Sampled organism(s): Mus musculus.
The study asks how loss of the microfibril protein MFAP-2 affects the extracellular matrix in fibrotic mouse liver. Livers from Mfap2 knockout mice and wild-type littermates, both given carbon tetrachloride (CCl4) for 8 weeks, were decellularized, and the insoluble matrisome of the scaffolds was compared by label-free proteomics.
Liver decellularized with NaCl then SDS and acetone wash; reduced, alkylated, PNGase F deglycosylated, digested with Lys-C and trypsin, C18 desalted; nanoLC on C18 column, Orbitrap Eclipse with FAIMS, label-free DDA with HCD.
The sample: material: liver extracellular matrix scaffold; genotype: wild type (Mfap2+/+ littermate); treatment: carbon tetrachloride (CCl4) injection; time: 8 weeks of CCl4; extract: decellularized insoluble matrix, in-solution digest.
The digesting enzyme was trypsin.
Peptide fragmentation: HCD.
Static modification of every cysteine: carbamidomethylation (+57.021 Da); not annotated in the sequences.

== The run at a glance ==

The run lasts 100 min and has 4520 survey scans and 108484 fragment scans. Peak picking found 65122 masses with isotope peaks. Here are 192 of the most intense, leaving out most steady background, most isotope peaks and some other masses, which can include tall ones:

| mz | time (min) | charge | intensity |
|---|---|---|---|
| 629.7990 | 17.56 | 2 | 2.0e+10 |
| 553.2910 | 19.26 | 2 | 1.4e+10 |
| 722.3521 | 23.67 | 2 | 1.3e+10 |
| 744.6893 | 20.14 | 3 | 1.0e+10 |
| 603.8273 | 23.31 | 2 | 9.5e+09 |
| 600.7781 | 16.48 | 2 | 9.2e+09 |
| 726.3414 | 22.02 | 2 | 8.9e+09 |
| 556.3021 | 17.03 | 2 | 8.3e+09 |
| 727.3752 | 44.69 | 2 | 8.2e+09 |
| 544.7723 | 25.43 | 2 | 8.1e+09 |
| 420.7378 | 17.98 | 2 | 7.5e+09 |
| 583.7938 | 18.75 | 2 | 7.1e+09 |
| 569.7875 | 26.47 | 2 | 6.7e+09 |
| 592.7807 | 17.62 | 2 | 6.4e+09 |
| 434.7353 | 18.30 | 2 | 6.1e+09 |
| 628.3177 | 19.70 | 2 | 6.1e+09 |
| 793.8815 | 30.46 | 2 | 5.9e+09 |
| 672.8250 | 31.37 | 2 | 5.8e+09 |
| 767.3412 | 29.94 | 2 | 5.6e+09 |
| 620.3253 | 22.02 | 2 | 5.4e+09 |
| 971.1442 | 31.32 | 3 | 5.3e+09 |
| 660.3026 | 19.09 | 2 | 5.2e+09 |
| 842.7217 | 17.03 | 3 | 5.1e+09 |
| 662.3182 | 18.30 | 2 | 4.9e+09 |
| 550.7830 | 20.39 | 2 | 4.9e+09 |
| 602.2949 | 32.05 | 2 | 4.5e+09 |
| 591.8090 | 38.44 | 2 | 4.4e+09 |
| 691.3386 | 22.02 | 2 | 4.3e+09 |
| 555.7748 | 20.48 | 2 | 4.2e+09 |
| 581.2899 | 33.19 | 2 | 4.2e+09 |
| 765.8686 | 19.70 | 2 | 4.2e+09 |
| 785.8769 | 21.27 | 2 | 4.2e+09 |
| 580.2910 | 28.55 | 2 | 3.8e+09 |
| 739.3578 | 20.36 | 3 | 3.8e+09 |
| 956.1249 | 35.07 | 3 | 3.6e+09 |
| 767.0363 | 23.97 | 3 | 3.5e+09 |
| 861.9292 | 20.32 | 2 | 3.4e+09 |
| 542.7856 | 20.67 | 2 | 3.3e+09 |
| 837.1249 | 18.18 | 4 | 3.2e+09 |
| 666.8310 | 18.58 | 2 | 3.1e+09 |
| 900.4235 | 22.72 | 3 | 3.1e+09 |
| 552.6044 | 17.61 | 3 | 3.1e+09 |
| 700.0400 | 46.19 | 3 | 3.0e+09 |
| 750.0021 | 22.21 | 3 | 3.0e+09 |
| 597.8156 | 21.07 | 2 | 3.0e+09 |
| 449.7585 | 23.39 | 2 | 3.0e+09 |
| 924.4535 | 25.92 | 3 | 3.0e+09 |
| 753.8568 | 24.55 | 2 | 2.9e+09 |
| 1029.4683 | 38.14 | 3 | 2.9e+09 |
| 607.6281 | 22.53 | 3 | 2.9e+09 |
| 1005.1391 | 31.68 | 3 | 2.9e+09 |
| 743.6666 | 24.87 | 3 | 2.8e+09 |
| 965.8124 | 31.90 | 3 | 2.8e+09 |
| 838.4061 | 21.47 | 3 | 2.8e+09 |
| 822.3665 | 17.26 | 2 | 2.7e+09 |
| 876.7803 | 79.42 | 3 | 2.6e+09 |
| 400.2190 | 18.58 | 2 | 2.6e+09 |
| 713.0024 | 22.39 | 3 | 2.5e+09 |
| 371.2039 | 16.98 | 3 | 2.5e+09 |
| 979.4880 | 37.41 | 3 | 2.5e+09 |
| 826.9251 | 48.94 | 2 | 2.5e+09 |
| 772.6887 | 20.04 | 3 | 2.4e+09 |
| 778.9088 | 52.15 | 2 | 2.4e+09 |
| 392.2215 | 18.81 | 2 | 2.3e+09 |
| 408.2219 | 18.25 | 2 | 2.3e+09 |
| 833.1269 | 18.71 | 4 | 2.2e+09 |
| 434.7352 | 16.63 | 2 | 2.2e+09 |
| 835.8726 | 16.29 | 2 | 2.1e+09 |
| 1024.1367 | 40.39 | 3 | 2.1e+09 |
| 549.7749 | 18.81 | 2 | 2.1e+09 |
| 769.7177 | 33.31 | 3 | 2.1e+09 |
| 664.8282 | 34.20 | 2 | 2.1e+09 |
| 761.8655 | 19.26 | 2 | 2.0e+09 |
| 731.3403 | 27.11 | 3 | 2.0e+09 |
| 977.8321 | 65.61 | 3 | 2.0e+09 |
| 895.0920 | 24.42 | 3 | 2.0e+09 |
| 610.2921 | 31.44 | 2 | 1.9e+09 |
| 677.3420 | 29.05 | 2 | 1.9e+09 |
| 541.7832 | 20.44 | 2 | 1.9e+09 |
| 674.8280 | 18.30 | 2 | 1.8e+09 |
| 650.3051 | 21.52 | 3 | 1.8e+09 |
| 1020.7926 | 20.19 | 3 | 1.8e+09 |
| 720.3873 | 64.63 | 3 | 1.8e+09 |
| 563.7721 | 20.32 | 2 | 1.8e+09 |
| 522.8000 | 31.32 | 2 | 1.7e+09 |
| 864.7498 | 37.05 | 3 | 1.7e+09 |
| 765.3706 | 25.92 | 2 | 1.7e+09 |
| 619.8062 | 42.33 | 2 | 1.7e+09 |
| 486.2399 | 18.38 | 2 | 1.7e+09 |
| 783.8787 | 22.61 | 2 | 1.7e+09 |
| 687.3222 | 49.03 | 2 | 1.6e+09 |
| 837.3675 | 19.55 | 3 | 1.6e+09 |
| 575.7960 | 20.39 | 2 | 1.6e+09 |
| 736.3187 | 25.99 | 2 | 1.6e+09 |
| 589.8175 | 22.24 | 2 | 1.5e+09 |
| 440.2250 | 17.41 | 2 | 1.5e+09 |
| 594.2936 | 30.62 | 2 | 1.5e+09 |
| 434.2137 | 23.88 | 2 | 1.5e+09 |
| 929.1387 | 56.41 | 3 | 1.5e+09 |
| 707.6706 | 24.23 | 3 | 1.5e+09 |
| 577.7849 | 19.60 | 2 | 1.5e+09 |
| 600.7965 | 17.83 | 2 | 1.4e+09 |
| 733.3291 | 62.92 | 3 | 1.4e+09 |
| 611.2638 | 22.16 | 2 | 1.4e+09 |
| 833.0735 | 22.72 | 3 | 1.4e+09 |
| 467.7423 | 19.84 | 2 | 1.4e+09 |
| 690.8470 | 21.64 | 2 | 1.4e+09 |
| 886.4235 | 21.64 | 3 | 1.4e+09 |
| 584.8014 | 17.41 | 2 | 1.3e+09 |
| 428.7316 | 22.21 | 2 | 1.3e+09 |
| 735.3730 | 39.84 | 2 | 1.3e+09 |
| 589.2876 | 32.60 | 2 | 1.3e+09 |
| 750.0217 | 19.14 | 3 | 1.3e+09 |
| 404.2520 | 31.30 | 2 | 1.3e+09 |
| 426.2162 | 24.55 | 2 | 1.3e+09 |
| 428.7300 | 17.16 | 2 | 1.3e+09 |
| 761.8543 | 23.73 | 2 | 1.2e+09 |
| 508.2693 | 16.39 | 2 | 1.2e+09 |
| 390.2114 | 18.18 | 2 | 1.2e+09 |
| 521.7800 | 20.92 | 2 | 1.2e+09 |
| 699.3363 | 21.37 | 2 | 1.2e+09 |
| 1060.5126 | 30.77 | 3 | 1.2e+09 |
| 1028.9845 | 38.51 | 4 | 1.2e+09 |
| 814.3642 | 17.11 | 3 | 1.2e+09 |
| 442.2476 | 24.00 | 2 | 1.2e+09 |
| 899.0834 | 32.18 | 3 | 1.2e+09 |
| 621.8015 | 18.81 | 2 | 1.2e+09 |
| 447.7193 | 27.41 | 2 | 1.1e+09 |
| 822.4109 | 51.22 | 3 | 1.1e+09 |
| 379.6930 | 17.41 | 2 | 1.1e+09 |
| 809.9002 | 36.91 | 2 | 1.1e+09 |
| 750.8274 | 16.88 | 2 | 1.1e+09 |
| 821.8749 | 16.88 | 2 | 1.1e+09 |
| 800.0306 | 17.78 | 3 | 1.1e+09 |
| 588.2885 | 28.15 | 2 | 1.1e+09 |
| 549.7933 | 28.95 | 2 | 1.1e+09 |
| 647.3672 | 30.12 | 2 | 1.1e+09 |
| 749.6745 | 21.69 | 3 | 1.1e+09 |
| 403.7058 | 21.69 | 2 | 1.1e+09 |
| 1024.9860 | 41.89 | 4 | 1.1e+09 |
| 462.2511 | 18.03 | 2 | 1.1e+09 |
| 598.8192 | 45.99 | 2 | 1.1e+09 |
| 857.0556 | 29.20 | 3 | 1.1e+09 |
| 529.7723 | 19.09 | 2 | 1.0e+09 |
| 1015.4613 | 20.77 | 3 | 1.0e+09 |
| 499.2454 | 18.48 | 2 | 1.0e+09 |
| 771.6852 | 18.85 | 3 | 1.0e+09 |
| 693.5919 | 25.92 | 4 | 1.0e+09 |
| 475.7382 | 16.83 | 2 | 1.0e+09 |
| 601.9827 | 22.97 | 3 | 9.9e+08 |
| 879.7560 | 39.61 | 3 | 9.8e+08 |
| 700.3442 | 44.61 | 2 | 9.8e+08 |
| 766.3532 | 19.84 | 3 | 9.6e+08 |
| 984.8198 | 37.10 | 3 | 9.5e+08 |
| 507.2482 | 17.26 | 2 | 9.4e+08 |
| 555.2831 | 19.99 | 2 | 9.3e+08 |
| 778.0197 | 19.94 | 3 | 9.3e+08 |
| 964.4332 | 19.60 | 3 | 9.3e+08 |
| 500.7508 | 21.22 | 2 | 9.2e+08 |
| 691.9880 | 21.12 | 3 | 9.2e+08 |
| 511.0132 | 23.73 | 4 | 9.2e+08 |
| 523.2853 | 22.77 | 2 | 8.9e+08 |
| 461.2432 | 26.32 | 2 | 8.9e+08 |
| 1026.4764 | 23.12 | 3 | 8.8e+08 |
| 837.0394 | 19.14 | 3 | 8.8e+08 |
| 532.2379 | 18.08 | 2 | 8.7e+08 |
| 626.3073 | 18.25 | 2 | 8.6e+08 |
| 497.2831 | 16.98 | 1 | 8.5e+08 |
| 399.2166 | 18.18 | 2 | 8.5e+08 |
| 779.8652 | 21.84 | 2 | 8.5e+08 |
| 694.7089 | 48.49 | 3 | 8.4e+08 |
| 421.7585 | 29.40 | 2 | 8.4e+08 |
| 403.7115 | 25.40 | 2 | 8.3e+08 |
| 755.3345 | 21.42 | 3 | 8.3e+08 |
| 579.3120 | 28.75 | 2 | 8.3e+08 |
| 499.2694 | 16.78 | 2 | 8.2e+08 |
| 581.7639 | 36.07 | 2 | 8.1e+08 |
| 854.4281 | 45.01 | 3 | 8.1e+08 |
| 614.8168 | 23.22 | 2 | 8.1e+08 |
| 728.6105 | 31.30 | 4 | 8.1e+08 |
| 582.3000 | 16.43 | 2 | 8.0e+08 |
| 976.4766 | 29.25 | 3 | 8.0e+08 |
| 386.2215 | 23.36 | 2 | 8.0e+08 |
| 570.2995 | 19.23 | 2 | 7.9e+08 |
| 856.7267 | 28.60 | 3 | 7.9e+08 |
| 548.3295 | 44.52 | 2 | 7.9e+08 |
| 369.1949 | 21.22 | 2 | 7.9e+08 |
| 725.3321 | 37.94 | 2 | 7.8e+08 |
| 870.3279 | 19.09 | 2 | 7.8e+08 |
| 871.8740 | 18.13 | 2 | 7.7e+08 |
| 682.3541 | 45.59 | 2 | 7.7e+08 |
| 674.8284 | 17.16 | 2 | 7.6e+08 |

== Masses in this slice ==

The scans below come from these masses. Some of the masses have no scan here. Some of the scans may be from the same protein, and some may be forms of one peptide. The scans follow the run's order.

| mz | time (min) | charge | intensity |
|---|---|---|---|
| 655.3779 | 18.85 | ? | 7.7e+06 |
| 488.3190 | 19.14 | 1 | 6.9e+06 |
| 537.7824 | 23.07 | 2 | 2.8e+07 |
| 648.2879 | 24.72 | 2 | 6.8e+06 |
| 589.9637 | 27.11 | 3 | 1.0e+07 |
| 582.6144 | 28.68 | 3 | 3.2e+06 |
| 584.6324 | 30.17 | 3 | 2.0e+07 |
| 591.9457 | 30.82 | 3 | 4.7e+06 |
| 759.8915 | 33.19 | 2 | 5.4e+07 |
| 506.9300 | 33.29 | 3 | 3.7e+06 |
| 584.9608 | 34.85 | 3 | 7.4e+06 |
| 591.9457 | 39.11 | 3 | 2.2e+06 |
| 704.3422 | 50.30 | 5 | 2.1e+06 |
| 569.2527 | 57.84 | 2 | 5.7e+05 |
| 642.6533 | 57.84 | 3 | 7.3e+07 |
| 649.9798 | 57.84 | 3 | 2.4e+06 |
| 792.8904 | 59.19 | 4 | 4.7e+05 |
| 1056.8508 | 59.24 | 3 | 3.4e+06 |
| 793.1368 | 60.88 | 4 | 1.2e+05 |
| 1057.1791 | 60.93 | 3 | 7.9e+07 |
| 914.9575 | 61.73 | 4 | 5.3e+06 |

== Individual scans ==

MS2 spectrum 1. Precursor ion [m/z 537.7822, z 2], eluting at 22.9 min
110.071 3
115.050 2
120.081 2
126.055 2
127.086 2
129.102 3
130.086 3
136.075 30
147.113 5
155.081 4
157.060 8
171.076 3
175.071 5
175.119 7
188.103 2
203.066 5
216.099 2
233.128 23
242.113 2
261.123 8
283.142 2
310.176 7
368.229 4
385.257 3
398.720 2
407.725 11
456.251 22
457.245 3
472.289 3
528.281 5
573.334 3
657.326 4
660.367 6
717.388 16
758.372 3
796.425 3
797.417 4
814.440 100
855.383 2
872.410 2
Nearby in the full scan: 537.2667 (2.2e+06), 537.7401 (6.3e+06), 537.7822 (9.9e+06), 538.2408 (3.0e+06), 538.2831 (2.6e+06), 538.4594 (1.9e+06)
Likeliest peptide: YPPGSTSPIR, almost certain, 99%
Peak labels: y8 at 814.440, immonium Y at 136.075, a2 at 233.128, y9++ at 456.251, y7 at 717.388, y8++ at 407.725, b2 at 261.123, y1 at 175.119, y6 at 660.367, y8-NH3 at 797.417, y3-NH3 at 368.229, int PG at 155.081, y5 at 573.334, y4 at 472.289, y3 at 385.257, y8-H2O at 796.425, y8-H2O++ at 398.720, int PGS at 242.113, int PG-CO at 127.086

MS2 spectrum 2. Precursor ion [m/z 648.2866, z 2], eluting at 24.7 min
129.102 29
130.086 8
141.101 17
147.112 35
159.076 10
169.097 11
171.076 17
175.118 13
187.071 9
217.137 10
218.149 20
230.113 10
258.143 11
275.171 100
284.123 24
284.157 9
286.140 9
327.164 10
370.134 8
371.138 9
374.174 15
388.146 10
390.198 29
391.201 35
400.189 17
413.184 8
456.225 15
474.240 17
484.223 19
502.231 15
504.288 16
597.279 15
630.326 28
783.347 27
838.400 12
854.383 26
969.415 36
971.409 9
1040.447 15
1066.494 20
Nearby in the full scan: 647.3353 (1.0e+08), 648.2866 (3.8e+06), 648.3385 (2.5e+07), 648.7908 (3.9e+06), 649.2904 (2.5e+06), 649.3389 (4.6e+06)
Likeliest peptide: ASPADAGEYVCR, almost certain, 99%
Peak labels: y8 at 969.415, y6 at 783.347, y7 at 854.383, int PAD at 284.123, y9 at 1040.447, y4 at 597.279, y1 at 175.118, b4 at 327.164, b2 at 159.076

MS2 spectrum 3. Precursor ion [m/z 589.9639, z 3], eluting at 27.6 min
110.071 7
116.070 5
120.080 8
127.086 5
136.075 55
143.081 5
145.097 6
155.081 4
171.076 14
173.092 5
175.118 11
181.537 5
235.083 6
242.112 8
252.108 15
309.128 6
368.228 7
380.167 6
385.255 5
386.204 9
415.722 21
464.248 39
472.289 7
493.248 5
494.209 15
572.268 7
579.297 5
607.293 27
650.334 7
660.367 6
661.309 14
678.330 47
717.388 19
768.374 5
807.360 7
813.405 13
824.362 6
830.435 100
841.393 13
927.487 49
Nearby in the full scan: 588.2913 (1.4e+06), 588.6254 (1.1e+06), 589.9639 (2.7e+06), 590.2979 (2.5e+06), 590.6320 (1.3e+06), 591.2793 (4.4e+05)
Relative to scan 1, this peptide measures about 693.32 Da heavier. The peaks in common include that scan's y1, y3, y4, y6 and y7.
Likeliest peptide: NHGANLAYPP[+15.9949]GSTSPIR, highly likely, 90%
Peak labels: y8 at 830.435, immonium Y at 136.075, y9 at 927.487, b7 at 678.330, y9++ at 464.248, b6 at 607.293, y8++ at 415.722, y7 at 717.388, b5 at 494.209, b2 at 252.108, b7-NH3 at 661.309, int P[+15.9949]G at 171.076, b8 at 841.393, y8-NH3 at 813.405, y1 at 175.118, y3-NH3 at 368.228, y4 at 472.289, immonium H at 110.071, a7 at 650.334, b8-NH3 at 824.362, b3 at 309.128, y6 at 660.367, b2-NH3 at 235.083, b4 at 380.167, a6 at 579.297, int P[+15.9949]G-CO at 143.081, y3 at 385.255

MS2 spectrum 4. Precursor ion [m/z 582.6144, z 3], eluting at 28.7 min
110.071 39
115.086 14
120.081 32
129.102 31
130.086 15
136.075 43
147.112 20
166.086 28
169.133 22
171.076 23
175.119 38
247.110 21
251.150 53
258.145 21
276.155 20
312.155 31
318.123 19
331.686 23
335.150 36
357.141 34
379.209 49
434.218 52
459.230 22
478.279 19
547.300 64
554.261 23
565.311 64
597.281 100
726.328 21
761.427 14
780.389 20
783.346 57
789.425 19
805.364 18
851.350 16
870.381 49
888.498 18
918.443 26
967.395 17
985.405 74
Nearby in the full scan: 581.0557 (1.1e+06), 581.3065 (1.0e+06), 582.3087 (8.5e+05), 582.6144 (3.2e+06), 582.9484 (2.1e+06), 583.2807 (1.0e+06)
Likeliest peptide: LHQVSPVDSGEYVCR, almost certain, 99%
Peak labels: y4 at 597.281, y8 at 985.405, b5 at 565.311, b5-H2O at 547.300, y6 at 783.346, b2 at 251.150, y3 at 434.218, y7 at 870.381, b3 at 379.209, immonium Y at 136.075, immonium H at 110.071, y1 at 175.119, y2 at 335.150, int PVD at 312.155, b6++ at 331.686, y5 at 726.328, b4 at 478.279, y2-NH3 at 318.123, y8-H2O at 967.395, b7 at 761.427

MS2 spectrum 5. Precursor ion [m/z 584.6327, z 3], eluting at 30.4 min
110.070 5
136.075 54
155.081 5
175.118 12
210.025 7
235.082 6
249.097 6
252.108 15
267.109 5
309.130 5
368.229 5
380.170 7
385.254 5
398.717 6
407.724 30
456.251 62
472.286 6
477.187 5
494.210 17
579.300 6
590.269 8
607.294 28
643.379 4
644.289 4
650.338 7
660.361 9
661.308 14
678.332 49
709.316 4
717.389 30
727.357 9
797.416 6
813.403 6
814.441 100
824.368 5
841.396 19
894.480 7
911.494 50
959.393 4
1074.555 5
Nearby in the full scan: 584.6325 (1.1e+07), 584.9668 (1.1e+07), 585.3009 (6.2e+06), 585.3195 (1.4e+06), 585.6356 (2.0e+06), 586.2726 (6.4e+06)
Compared with scan 3, the neutral mass is about 15.99 Da lighter. The peaks in common include scan 3's b6, b7, b8, y1, y3, y4, y6 and y7. Shifted by that mass, divided by the ion's charge: that scan's y8 to 814.441, y8++ to 407.724, y9 to 911.494, y9++ to 456.251.
Likeliest peptide: NHGANLAYPPGSTSPIR, almost certain, 99%
Peak labels: y8 at 814.441, y9++ at 456.251, immonium Y at 136.075, y9 at 911.494, b7 at 678.332, y8++ at 407.724, y7 at 717.389, b6 at 607.294, b8 at 841.396, b5 at 494.210, b2 at 252.108, b7-NH3 at 661.308, y1 at 175.118, y6 at 660.361, b4 at 380.170, a7 at 650.338, a8 at 813.403, y8-H2O++ at 398.717, b2-NH3 at 235.082, a6 at 579.300, y4 at 472.286, y8-NH3 at 797.416, b8-NH3 at 824.368, int PG at 155.081, b3 at 309.130, y10 at 1074.555, y3-NH3 at 368.229, b5-NH3 at 477.187, y3 at 385.254, immonium H at 110.070

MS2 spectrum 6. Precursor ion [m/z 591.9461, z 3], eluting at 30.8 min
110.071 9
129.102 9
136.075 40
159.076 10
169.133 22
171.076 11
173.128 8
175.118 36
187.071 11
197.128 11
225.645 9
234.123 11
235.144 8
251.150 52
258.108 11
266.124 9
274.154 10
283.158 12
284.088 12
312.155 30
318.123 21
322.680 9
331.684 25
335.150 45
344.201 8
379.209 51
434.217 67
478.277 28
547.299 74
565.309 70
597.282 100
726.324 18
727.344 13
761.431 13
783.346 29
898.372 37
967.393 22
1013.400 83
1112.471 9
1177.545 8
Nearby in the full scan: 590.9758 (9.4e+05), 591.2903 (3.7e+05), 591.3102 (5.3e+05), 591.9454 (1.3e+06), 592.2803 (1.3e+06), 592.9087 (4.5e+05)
Relative to scan 4, this peptide measures about 28.00 Da heavier. Shared peaks include that scan's b6++, b7, y1, y2, y3, y4, y5 and y6. Moved by the same mass: that scan's y7 to 898.372, y8 to 1013.400.
Likeliest peptide: LHQVSPVDS[+27.9949]GEYVCR, highly likely, 90%
Peak labels: y4 at 597.282, y8 at 1013.400, b5-H2O at 547.299, b5 at 565.309, y3 at 434.217, b2 at 251.150, b3 at 379.209, y2 at 335.150, immonium Y at 136.075, y7 at 898.372, y1 at 175.118, int PVD at 312.155, y6 at 783.346, b4 at 478.277, b6++ at 331.684, int PV-CO at 169.133, y2-NH3 at 318.123, y5 at 726.324, b7 at 761.431, b5++ at 283.158, int GE at 187.071, int PV at 197.128, int GE-CO at 159.076, b5-H2O++ at 274.154, b6-H2O++ at 322.680, int HQ at 266.124, y9 at 1112.471, immonium H at 110.071, b11 at 1177.545

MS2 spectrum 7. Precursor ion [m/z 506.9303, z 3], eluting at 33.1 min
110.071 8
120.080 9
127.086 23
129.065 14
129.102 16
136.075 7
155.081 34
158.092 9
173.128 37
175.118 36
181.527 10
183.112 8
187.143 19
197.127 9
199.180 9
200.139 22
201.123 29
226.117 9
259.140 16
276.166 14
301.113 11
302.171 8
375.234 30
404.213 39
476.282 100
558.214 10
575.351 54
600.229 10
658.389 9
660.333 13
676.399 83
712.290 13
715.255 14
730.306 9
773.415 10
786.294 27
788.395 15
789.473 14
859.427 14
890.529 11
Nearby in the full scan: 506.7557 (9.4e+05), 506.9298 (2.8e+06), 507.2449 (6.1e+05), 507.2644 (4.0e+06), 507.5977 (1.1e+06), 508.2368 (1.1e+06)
Likeliest peptide: AGN[+0.9840]GQEATITVTVTR, highly likely, 95%
Peak labels: y4 at 476.282, y6 at 676.399, y5 at 575.351, int TV-CO at 173.128, y1 at 175.118, y3 at 375.234, int TV at 201.123, y2-NH3 at 259.140, b2 at 129.065, y2 at 276.166, b8-H2O at 712.290, b4 at 301.113, y8 at 890.529, b6 at 558.214, y1-NH3 at 158.092, b8 at 730.306, y6-H2O at 658.389, int TV-H2O at 183.112, int TVT at 302.171

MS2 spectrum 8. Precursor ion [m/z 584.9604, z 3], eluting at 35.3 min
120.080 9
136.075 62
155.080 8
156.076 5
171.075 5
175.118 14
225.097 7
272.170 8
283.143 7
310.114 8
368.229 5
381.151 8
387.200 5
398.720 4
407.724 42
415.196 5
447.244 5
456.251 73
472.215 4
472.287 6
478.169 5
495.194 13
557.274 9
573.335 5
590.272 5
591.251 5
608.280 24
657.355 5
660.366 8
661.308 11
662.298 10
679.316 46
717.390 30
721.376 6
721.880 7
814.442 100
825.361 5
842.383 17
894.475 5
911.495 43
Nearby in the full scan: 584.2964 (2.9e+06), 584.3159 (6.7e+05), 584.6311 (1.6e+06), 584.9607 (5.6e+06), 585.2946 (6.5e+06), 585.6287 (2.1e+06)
Relative to scan 5, this peptide measures about 0.98 Da heavier. Recurring here: scan 5's y1, y4, y6, y7, y8, y8++, y9 and y9++. Shifted by that mass: scan 5's b3 to 310.114, b4 to 381.151, b5 to 495.194, b6 to 608.280, b7 to 679.316.
Likeliest peptide: N[+0.9840]HGANLAYPPGSTSPIR, highly likely, 90%
Peak labels: y8 at 814.442, y9++ at 456.251, immonium Y at 136.075, b7 at 679.316, y9 at 911.495, y8++ at 407.724, y7 at 717.390, b6 at 608.280, b8 at 842.383, y1 at 175.118, b5 at 495.194, b7-H2O at 661.308, b4 at 381.151, int PG at 155.080, b3 at 310.114, y6 at 660.366, a2 at 225.097, y4 at 472.287, y3-NH3 at 368.229, y9-NH3 at 894.475, y5 at 573.335, b6-H2O at 590.272, y9-H2O++ at 447.244, b6-NH3 at 591.251, b5-NH3 at 478.169, int YPPG at 415.196, y8-H2O++ at 398.720

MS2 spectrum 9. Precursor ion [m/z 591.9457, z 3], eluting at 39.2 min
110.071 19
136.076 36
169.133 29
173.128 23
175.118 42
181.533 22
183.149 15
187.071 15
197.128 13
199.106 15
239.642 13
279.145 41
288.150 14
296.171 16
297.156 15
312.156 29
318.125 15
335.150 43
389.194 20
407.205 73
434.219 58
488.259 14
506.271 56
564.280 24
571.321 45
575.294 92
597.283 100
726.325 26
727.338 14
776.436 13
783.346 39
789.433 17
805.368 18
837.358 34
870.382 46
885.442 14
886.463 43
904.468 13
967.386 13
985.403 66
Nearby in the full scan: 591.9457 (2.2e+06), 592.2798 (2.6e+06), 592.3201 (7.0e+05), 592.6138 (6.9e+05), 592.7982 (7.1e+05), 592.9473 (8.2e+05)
Same precursor as scan 6, but 8 min later. A modification may sit on another residue here, which would move the fragments between the two sites. Recurring here: scan 6's y1, y2, y3, y4, y5 and y6.
Likeliest peptide: [+27.9949]-LHQVSPVDSGEYVCR, highly likely, 85%
Peak labels: y4 at 597.283, b5-H2O at 575.294, b3 at 407.205, y8 at 985.403, y3 at 434.219, b4 at 506.271, y7 at 870.382, y2 at 335.150, y1 at 175.118, b2 at 279.145, y6 at 783.346, immonium Y at 136.076, int PVD at 312.156, int PV-CO at 169.133, y5 at 726.325, b3-H2O at 389.194, immonium H at 110.071, b7 at 789.433, int GE at 187.071, y2-NH3 at 318.125, b5++ at 297.156, b5-H2O++ at 288.150, b4-H2O at 488.259, int PV at 197.128, y8-H2O at 967.386

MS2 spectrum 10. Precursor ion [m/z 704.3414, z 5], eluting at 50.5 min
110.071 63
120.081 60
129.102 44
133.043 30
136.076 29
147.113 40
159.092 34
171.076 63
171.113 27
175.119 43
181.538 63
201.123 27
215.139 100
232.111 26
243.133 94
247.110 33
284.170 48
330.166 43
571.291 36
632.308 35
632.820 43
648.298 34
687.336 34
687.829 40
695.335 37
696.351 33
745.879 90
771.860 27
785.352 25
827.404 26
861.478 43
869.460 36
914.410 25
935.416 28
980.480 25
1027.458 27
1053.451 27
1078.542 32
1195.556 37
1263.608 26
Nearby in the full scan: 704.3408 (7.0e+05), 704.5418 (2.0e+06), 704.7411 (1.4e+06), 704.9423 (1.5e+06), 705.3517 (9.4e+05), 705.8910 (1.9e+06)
Likeliest peptide: IESSSSHVAEGQTLDLNCVVQGQ[+0.9840]AHAQVTWHK, about even, 40% / IESSSSHVAEGQTLDLNCVVQGQAHAQ[+0.9840]VTWHK, less likely, 25%
The fragments leave the site open.
Peak labels (best match): a2 at 215.139, b2 at 243.133, y13++ at 745.879, immonium H at 110.071, y2 at 284.170, y1-H2O at 129.102, b3 at 330.166, y1 at 147.113, y12-NH3++ at 687.829, y7 at 869.460, y4 at 571.291, y11++ at 632.308, b13-H2O++ at 648.298, y12-H2O++ at 687.336, immonium W at 159.092, y12++ at 696.351, immonium C(cam) at 133.043, b10 at 1027.458, int VT at 201.123, int VA at 171.113, y11 at 1263.608, b8 at 827.404, y17-NH3++ at 980.480

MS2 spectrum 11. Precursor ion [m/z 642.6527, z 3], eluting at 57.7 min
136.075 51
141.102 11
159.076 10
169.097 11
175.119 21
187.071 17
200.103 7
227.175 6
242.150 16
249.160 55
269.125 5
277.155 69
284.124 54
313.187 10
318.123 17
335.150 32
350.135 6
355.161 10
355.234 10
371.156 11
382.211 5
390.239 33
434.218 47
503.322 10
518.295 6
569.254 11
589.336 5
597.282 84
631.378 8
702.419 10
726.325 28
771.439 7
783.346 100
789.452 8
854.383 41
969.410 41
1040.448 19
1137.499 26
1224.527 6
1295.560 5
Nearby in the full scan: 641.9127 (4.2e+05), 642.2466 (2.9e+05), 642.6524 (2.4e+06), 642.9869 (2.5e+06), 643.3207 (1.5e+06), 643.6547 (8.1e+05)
Compared with scan 2, the neutral mass is about 630.38 Da heavier. Recurring here: that scan's y1, y4, y6, y7, y8 and y9. Shifted by that mass: scan 2's b2 to 789.452 (b7 here).
Likeliest peptide: LYILQASPADAGEYVCR, almost certain, 99%
Peak labels: y6 at 783.346, y4 at 597.282, b2 at 277.155, a2 at 249.160, int PAD at 284.124, immonium Y at 136.075, y3 at 434.218, y8 at 969.410, y7 at 854.383, b3 at 390.239, y2 at 335.150, y5 at 726.325, y10 at 1137.499, y1 at 175.119, y9 at 1040.448, y2-NH3 at 318.123, int AD at 187.071, int LQ at 242.150, int PA at 169.097, y10++ at 569.254, int PA-CO at 141.102, int SPAD at 371.156, int AS at 159.076, int PADA at 355.161, b6 at 702.419, int LQA at 313.187, int ILQ at 355.234, b4 at 503.322, b7 at 789.452, b5 at 631.378, int QA at 200.103, b7-H2O at 771.439, y11 at 1224.527, int IL at 227.175, int YILQ at 518.295, int GEY at 350.135, y12 at 1295.560

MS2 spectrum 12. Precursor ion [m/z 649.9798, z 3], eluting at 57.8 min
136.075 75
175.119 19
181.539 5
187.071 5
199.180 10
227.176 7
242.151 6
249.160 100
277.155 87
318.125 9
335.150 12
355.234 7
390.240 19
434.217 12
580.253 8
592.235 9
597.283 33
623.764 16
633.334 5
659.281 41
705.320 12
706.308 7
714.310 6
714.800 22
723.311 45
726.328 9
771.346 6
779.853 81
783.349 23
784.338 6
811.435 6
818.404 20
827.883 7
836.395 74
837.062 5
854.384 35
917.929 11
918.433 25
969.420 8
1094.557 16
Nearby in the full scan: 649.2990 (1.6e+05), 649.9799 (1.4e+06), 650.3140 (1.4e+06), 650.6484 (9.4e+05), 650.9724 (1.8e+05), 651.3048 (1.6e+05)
Likeliest peptide: none found

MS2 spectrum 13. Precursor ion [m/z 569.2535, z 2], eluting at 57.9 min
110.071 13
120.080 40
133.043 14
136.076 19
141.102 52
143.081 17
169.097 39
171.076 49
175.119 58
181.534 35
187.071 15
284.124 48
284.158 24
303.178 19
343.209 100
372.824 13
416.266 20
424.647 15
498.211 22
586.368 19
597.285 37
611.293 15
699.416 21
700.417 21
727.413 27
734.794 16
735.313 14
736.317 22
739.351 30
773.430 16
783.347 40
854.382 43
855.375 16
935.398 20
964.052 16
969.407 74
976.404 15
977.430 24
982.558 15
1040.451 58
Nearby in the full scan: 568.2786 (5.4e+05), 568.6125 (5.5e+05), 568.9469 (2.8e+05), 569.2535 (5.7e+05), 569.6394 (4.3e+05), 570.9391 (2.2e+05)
Against scan 2, this peptide measures about 158.07 Da lighter. Shared peaks include scan 2's y1, y4, y6, y7, y8 and y9. Shifted by that mass: that scan's b4 to 169.097 (b2 here).
Likeliest peptide: PADAGEYVCR, almost certain, 99%
Peak labels: y8 at 969.407, y1 at 175.119, y9 at 1040.451, a2 at 141.102, b3 at 284.124, y7 at 854.382, y6 at 783.347, b2 at 169.097, y4 at 597.285, immonium Y at 136.076, int AD at 187.071, immonium C(cam) at 133.043

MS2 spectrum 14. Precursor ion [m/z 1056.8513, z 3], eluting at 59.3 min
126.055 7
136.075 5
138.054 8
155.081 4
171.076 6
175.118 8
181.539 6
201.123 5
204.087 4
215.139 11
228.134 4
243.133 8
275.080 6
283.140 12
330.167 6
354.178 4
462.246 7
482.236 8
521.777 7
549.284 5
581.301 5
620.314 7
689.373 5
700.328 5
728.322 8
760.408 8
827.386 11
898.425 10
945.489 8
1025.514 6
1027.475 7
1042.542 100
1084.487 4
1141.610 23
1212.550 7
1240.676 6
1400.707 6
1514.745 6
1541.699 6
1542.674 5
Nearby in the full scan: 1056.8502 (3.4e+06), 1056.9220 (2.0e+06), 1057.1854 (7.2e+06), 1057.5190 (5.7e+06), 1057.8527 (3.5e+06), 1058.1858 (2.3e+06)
Likeliest peptide: IESSSSHVAEGQTLDLNCVVPGQAQVTWR, almost certain, 99%
Peak labels: y9 at 1042.542, y10 at 1141.610, int PGQ at 283.140, a2 at 215.139, b8 at 827.386, b9 at 898.425, b7 at 728.322, y1 at 175.118, b2 at 243.133, y8 at 945.489, int PGQAQ at 482.236, y6 at 760.408, b10 at 1027.475, y9++ at 521.777, b12 at 1212.550, y3 at 462.246, y11 at 1240.676, int NC at 275.080, y12 at 1400.707, y13 at 1514.745, b3 at 330.167, y9-NH3 at 1025.514, b15 at 1541.699, y5 at 689.373, a7 at 700.328, int PGQAQV at 581.301, int VT at 201.123, int PG at 155.081, int PGQA at 354.178, b11 at 1084.487, int LN at 228.134

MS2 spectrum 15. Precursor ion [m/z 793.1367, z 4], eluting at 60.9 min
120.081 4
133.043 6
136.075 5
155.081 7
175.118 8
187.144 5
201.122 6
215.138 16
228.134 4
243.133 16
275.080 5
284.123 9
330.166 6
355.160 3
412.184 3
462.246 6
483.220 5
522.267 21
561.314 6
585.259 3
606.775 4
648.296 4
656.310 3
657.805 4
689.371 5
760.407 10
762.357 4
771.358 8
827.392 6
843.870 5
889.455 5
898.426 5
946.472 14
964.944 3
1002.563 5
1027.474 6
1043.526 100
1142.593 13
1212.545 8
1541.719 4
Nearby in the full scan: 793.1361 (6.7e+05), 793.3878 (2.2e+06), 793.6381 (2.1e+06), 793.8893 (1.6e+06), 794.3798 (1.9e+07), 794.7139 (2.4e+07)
Compared with scan 14, the neutral mass is about 0.99 Da heavier. Shared peaks include scan 14's b9, b10, b12, b15, y1, y3, y5 and y6. Shifted by that mass, divided by the ion's charge: that scan's y8 to 946.472, y9 to 1043.526, y9++ to 522.267, y10 to 1142.593.
Likeliest peptide: IESSSSHVAEGQTLDLNCVVPGQ[+0.9840]AQVTWR, almost certain, 98%
Peak labels: y9 at 1043.526, y9++ at 522.267, b2 at 243.133, a2 at 215.138, y8 at 946.472, y10 at 1142.593, y6 at 760.407, int PGQ[+0.9840] at 284.123, y1 at 175.118, b15++ at 771.358, b12 at 1212.545, int PG at 155.081, b10 at 1027.474, immonium C(cam) at 133.043, int VT at 201.122, b3 at 330.166, y4 at 561.314, y3 at 462.246, b8 at 827.392, b9 at 898.426, y5 at 689.371, int PGQ[+0.9840]AQ at 483.220, y7 at 889.455, int NC at 275.080, b13-H2O++ at 648.296, b12++ at 606.775, b15-H2O++ at 762.357, b15 at 1541.719, int LN at 228.134, int PGQ[+0.9840]A at 355.160, b18++ at 964.944

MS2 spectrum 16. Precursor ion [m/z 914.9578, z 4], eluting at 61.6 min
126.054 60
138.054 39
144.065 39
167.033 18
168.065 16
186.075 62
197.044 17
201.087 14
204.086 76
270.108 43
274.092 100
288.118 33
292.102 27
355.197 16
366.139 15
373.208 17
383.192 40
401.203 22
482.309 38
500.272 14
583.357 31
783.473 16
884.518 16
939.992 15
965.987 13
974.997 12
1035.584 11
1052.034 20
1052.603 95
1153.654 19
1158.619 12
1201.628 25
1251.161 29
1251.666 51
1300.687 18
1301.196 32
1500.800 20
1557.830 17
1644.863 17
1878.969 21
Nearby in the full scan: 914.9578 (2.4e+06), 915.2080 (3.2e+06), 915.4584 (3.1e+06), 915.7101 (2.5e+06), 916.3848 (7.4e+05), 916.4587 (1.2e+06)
Likeliest peptide: none found

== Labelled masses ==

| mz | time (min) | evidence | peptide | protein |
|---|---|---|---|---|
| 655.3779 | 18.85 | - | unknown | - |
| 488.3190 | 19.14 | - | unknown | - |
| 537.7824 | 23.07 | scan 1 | YPPGSTSPIR | Hspg2 |
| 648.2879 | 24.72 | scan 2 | ASPADAGEYVCR | Hspg2 |
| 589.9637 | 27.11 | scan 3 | NHGANLAYPP[+15.9949]GSTSPIR | Hspg2 |
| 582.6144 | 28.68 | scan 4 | LHQVSPVDSGEYVCR | Hspg2 |
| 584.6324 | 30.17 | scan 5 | NHGANLAYPPGSTSPIR | Hspg2 |
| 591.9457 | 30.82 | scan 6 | LHQVSPVDS[+27.9949]GEYVCR | Hspg2 |
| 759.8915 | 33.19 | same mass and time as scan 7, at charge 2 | AGN[+0.9840]GQEATITVTVTR | Hspg2 |
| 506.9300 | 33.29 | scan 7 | AGN[+0.9840]GQEATITVTVTR | Hspg2 |
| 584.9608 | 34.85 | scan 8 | N[+0.9840]HGANLAYPPGSTSPIR | Hspg2 |
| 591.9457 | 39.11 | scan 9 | [+27.9949]-LHQVSPVDSGEYVCR | Hspg2 |
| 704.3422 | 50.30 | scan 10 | IESSSSHVAEGQTLDLNCVVQGQ[+0.9840]AHAQVTWHK (only a guess) | Hspg2, if the peptide is right |
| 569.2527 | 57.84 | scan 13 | PADAGEYVCR | Hspg2 |
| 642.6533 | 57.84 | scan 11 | LYILQASPADAGEYVCR | Hspg2 |
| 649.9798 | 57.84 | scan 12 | unknown | - |
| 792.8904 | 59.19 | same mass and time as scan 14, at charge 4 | IESSSSHVAEGQTLDLNCVVPGQAQVTWR | Hspg2 |
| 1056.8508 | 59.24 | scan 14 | IESSSSHVAEGQTLDLNCVVPGQAQVTWR | Hspg2 |
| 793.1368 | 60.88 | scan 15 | IESSSSHVAEGQTLDLNCVVPGQ[+0.9840]AQVTWR | Hspg2 |
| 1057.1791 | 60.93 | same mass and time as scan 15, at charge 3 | IESSSSHVAEGQTLDLNCVVPGQ[+0.9840]AQVTWR | Hspg2 |
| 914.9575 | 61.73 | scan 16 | unknown | - |

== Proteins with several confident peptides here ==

- Scans 1, 2, 3, 4, 5, 6, 7, 8, 9, 11, 13, 14 and 15: 8 peptides of Basement membrane-specific heparan sulfate proteoglycan core protein (Hspg2, E9PZ16). These scans cover residues 2155-2183, 2296-2344 and 2394-2408 of its 4383 residues. Scan 10 may belong here too.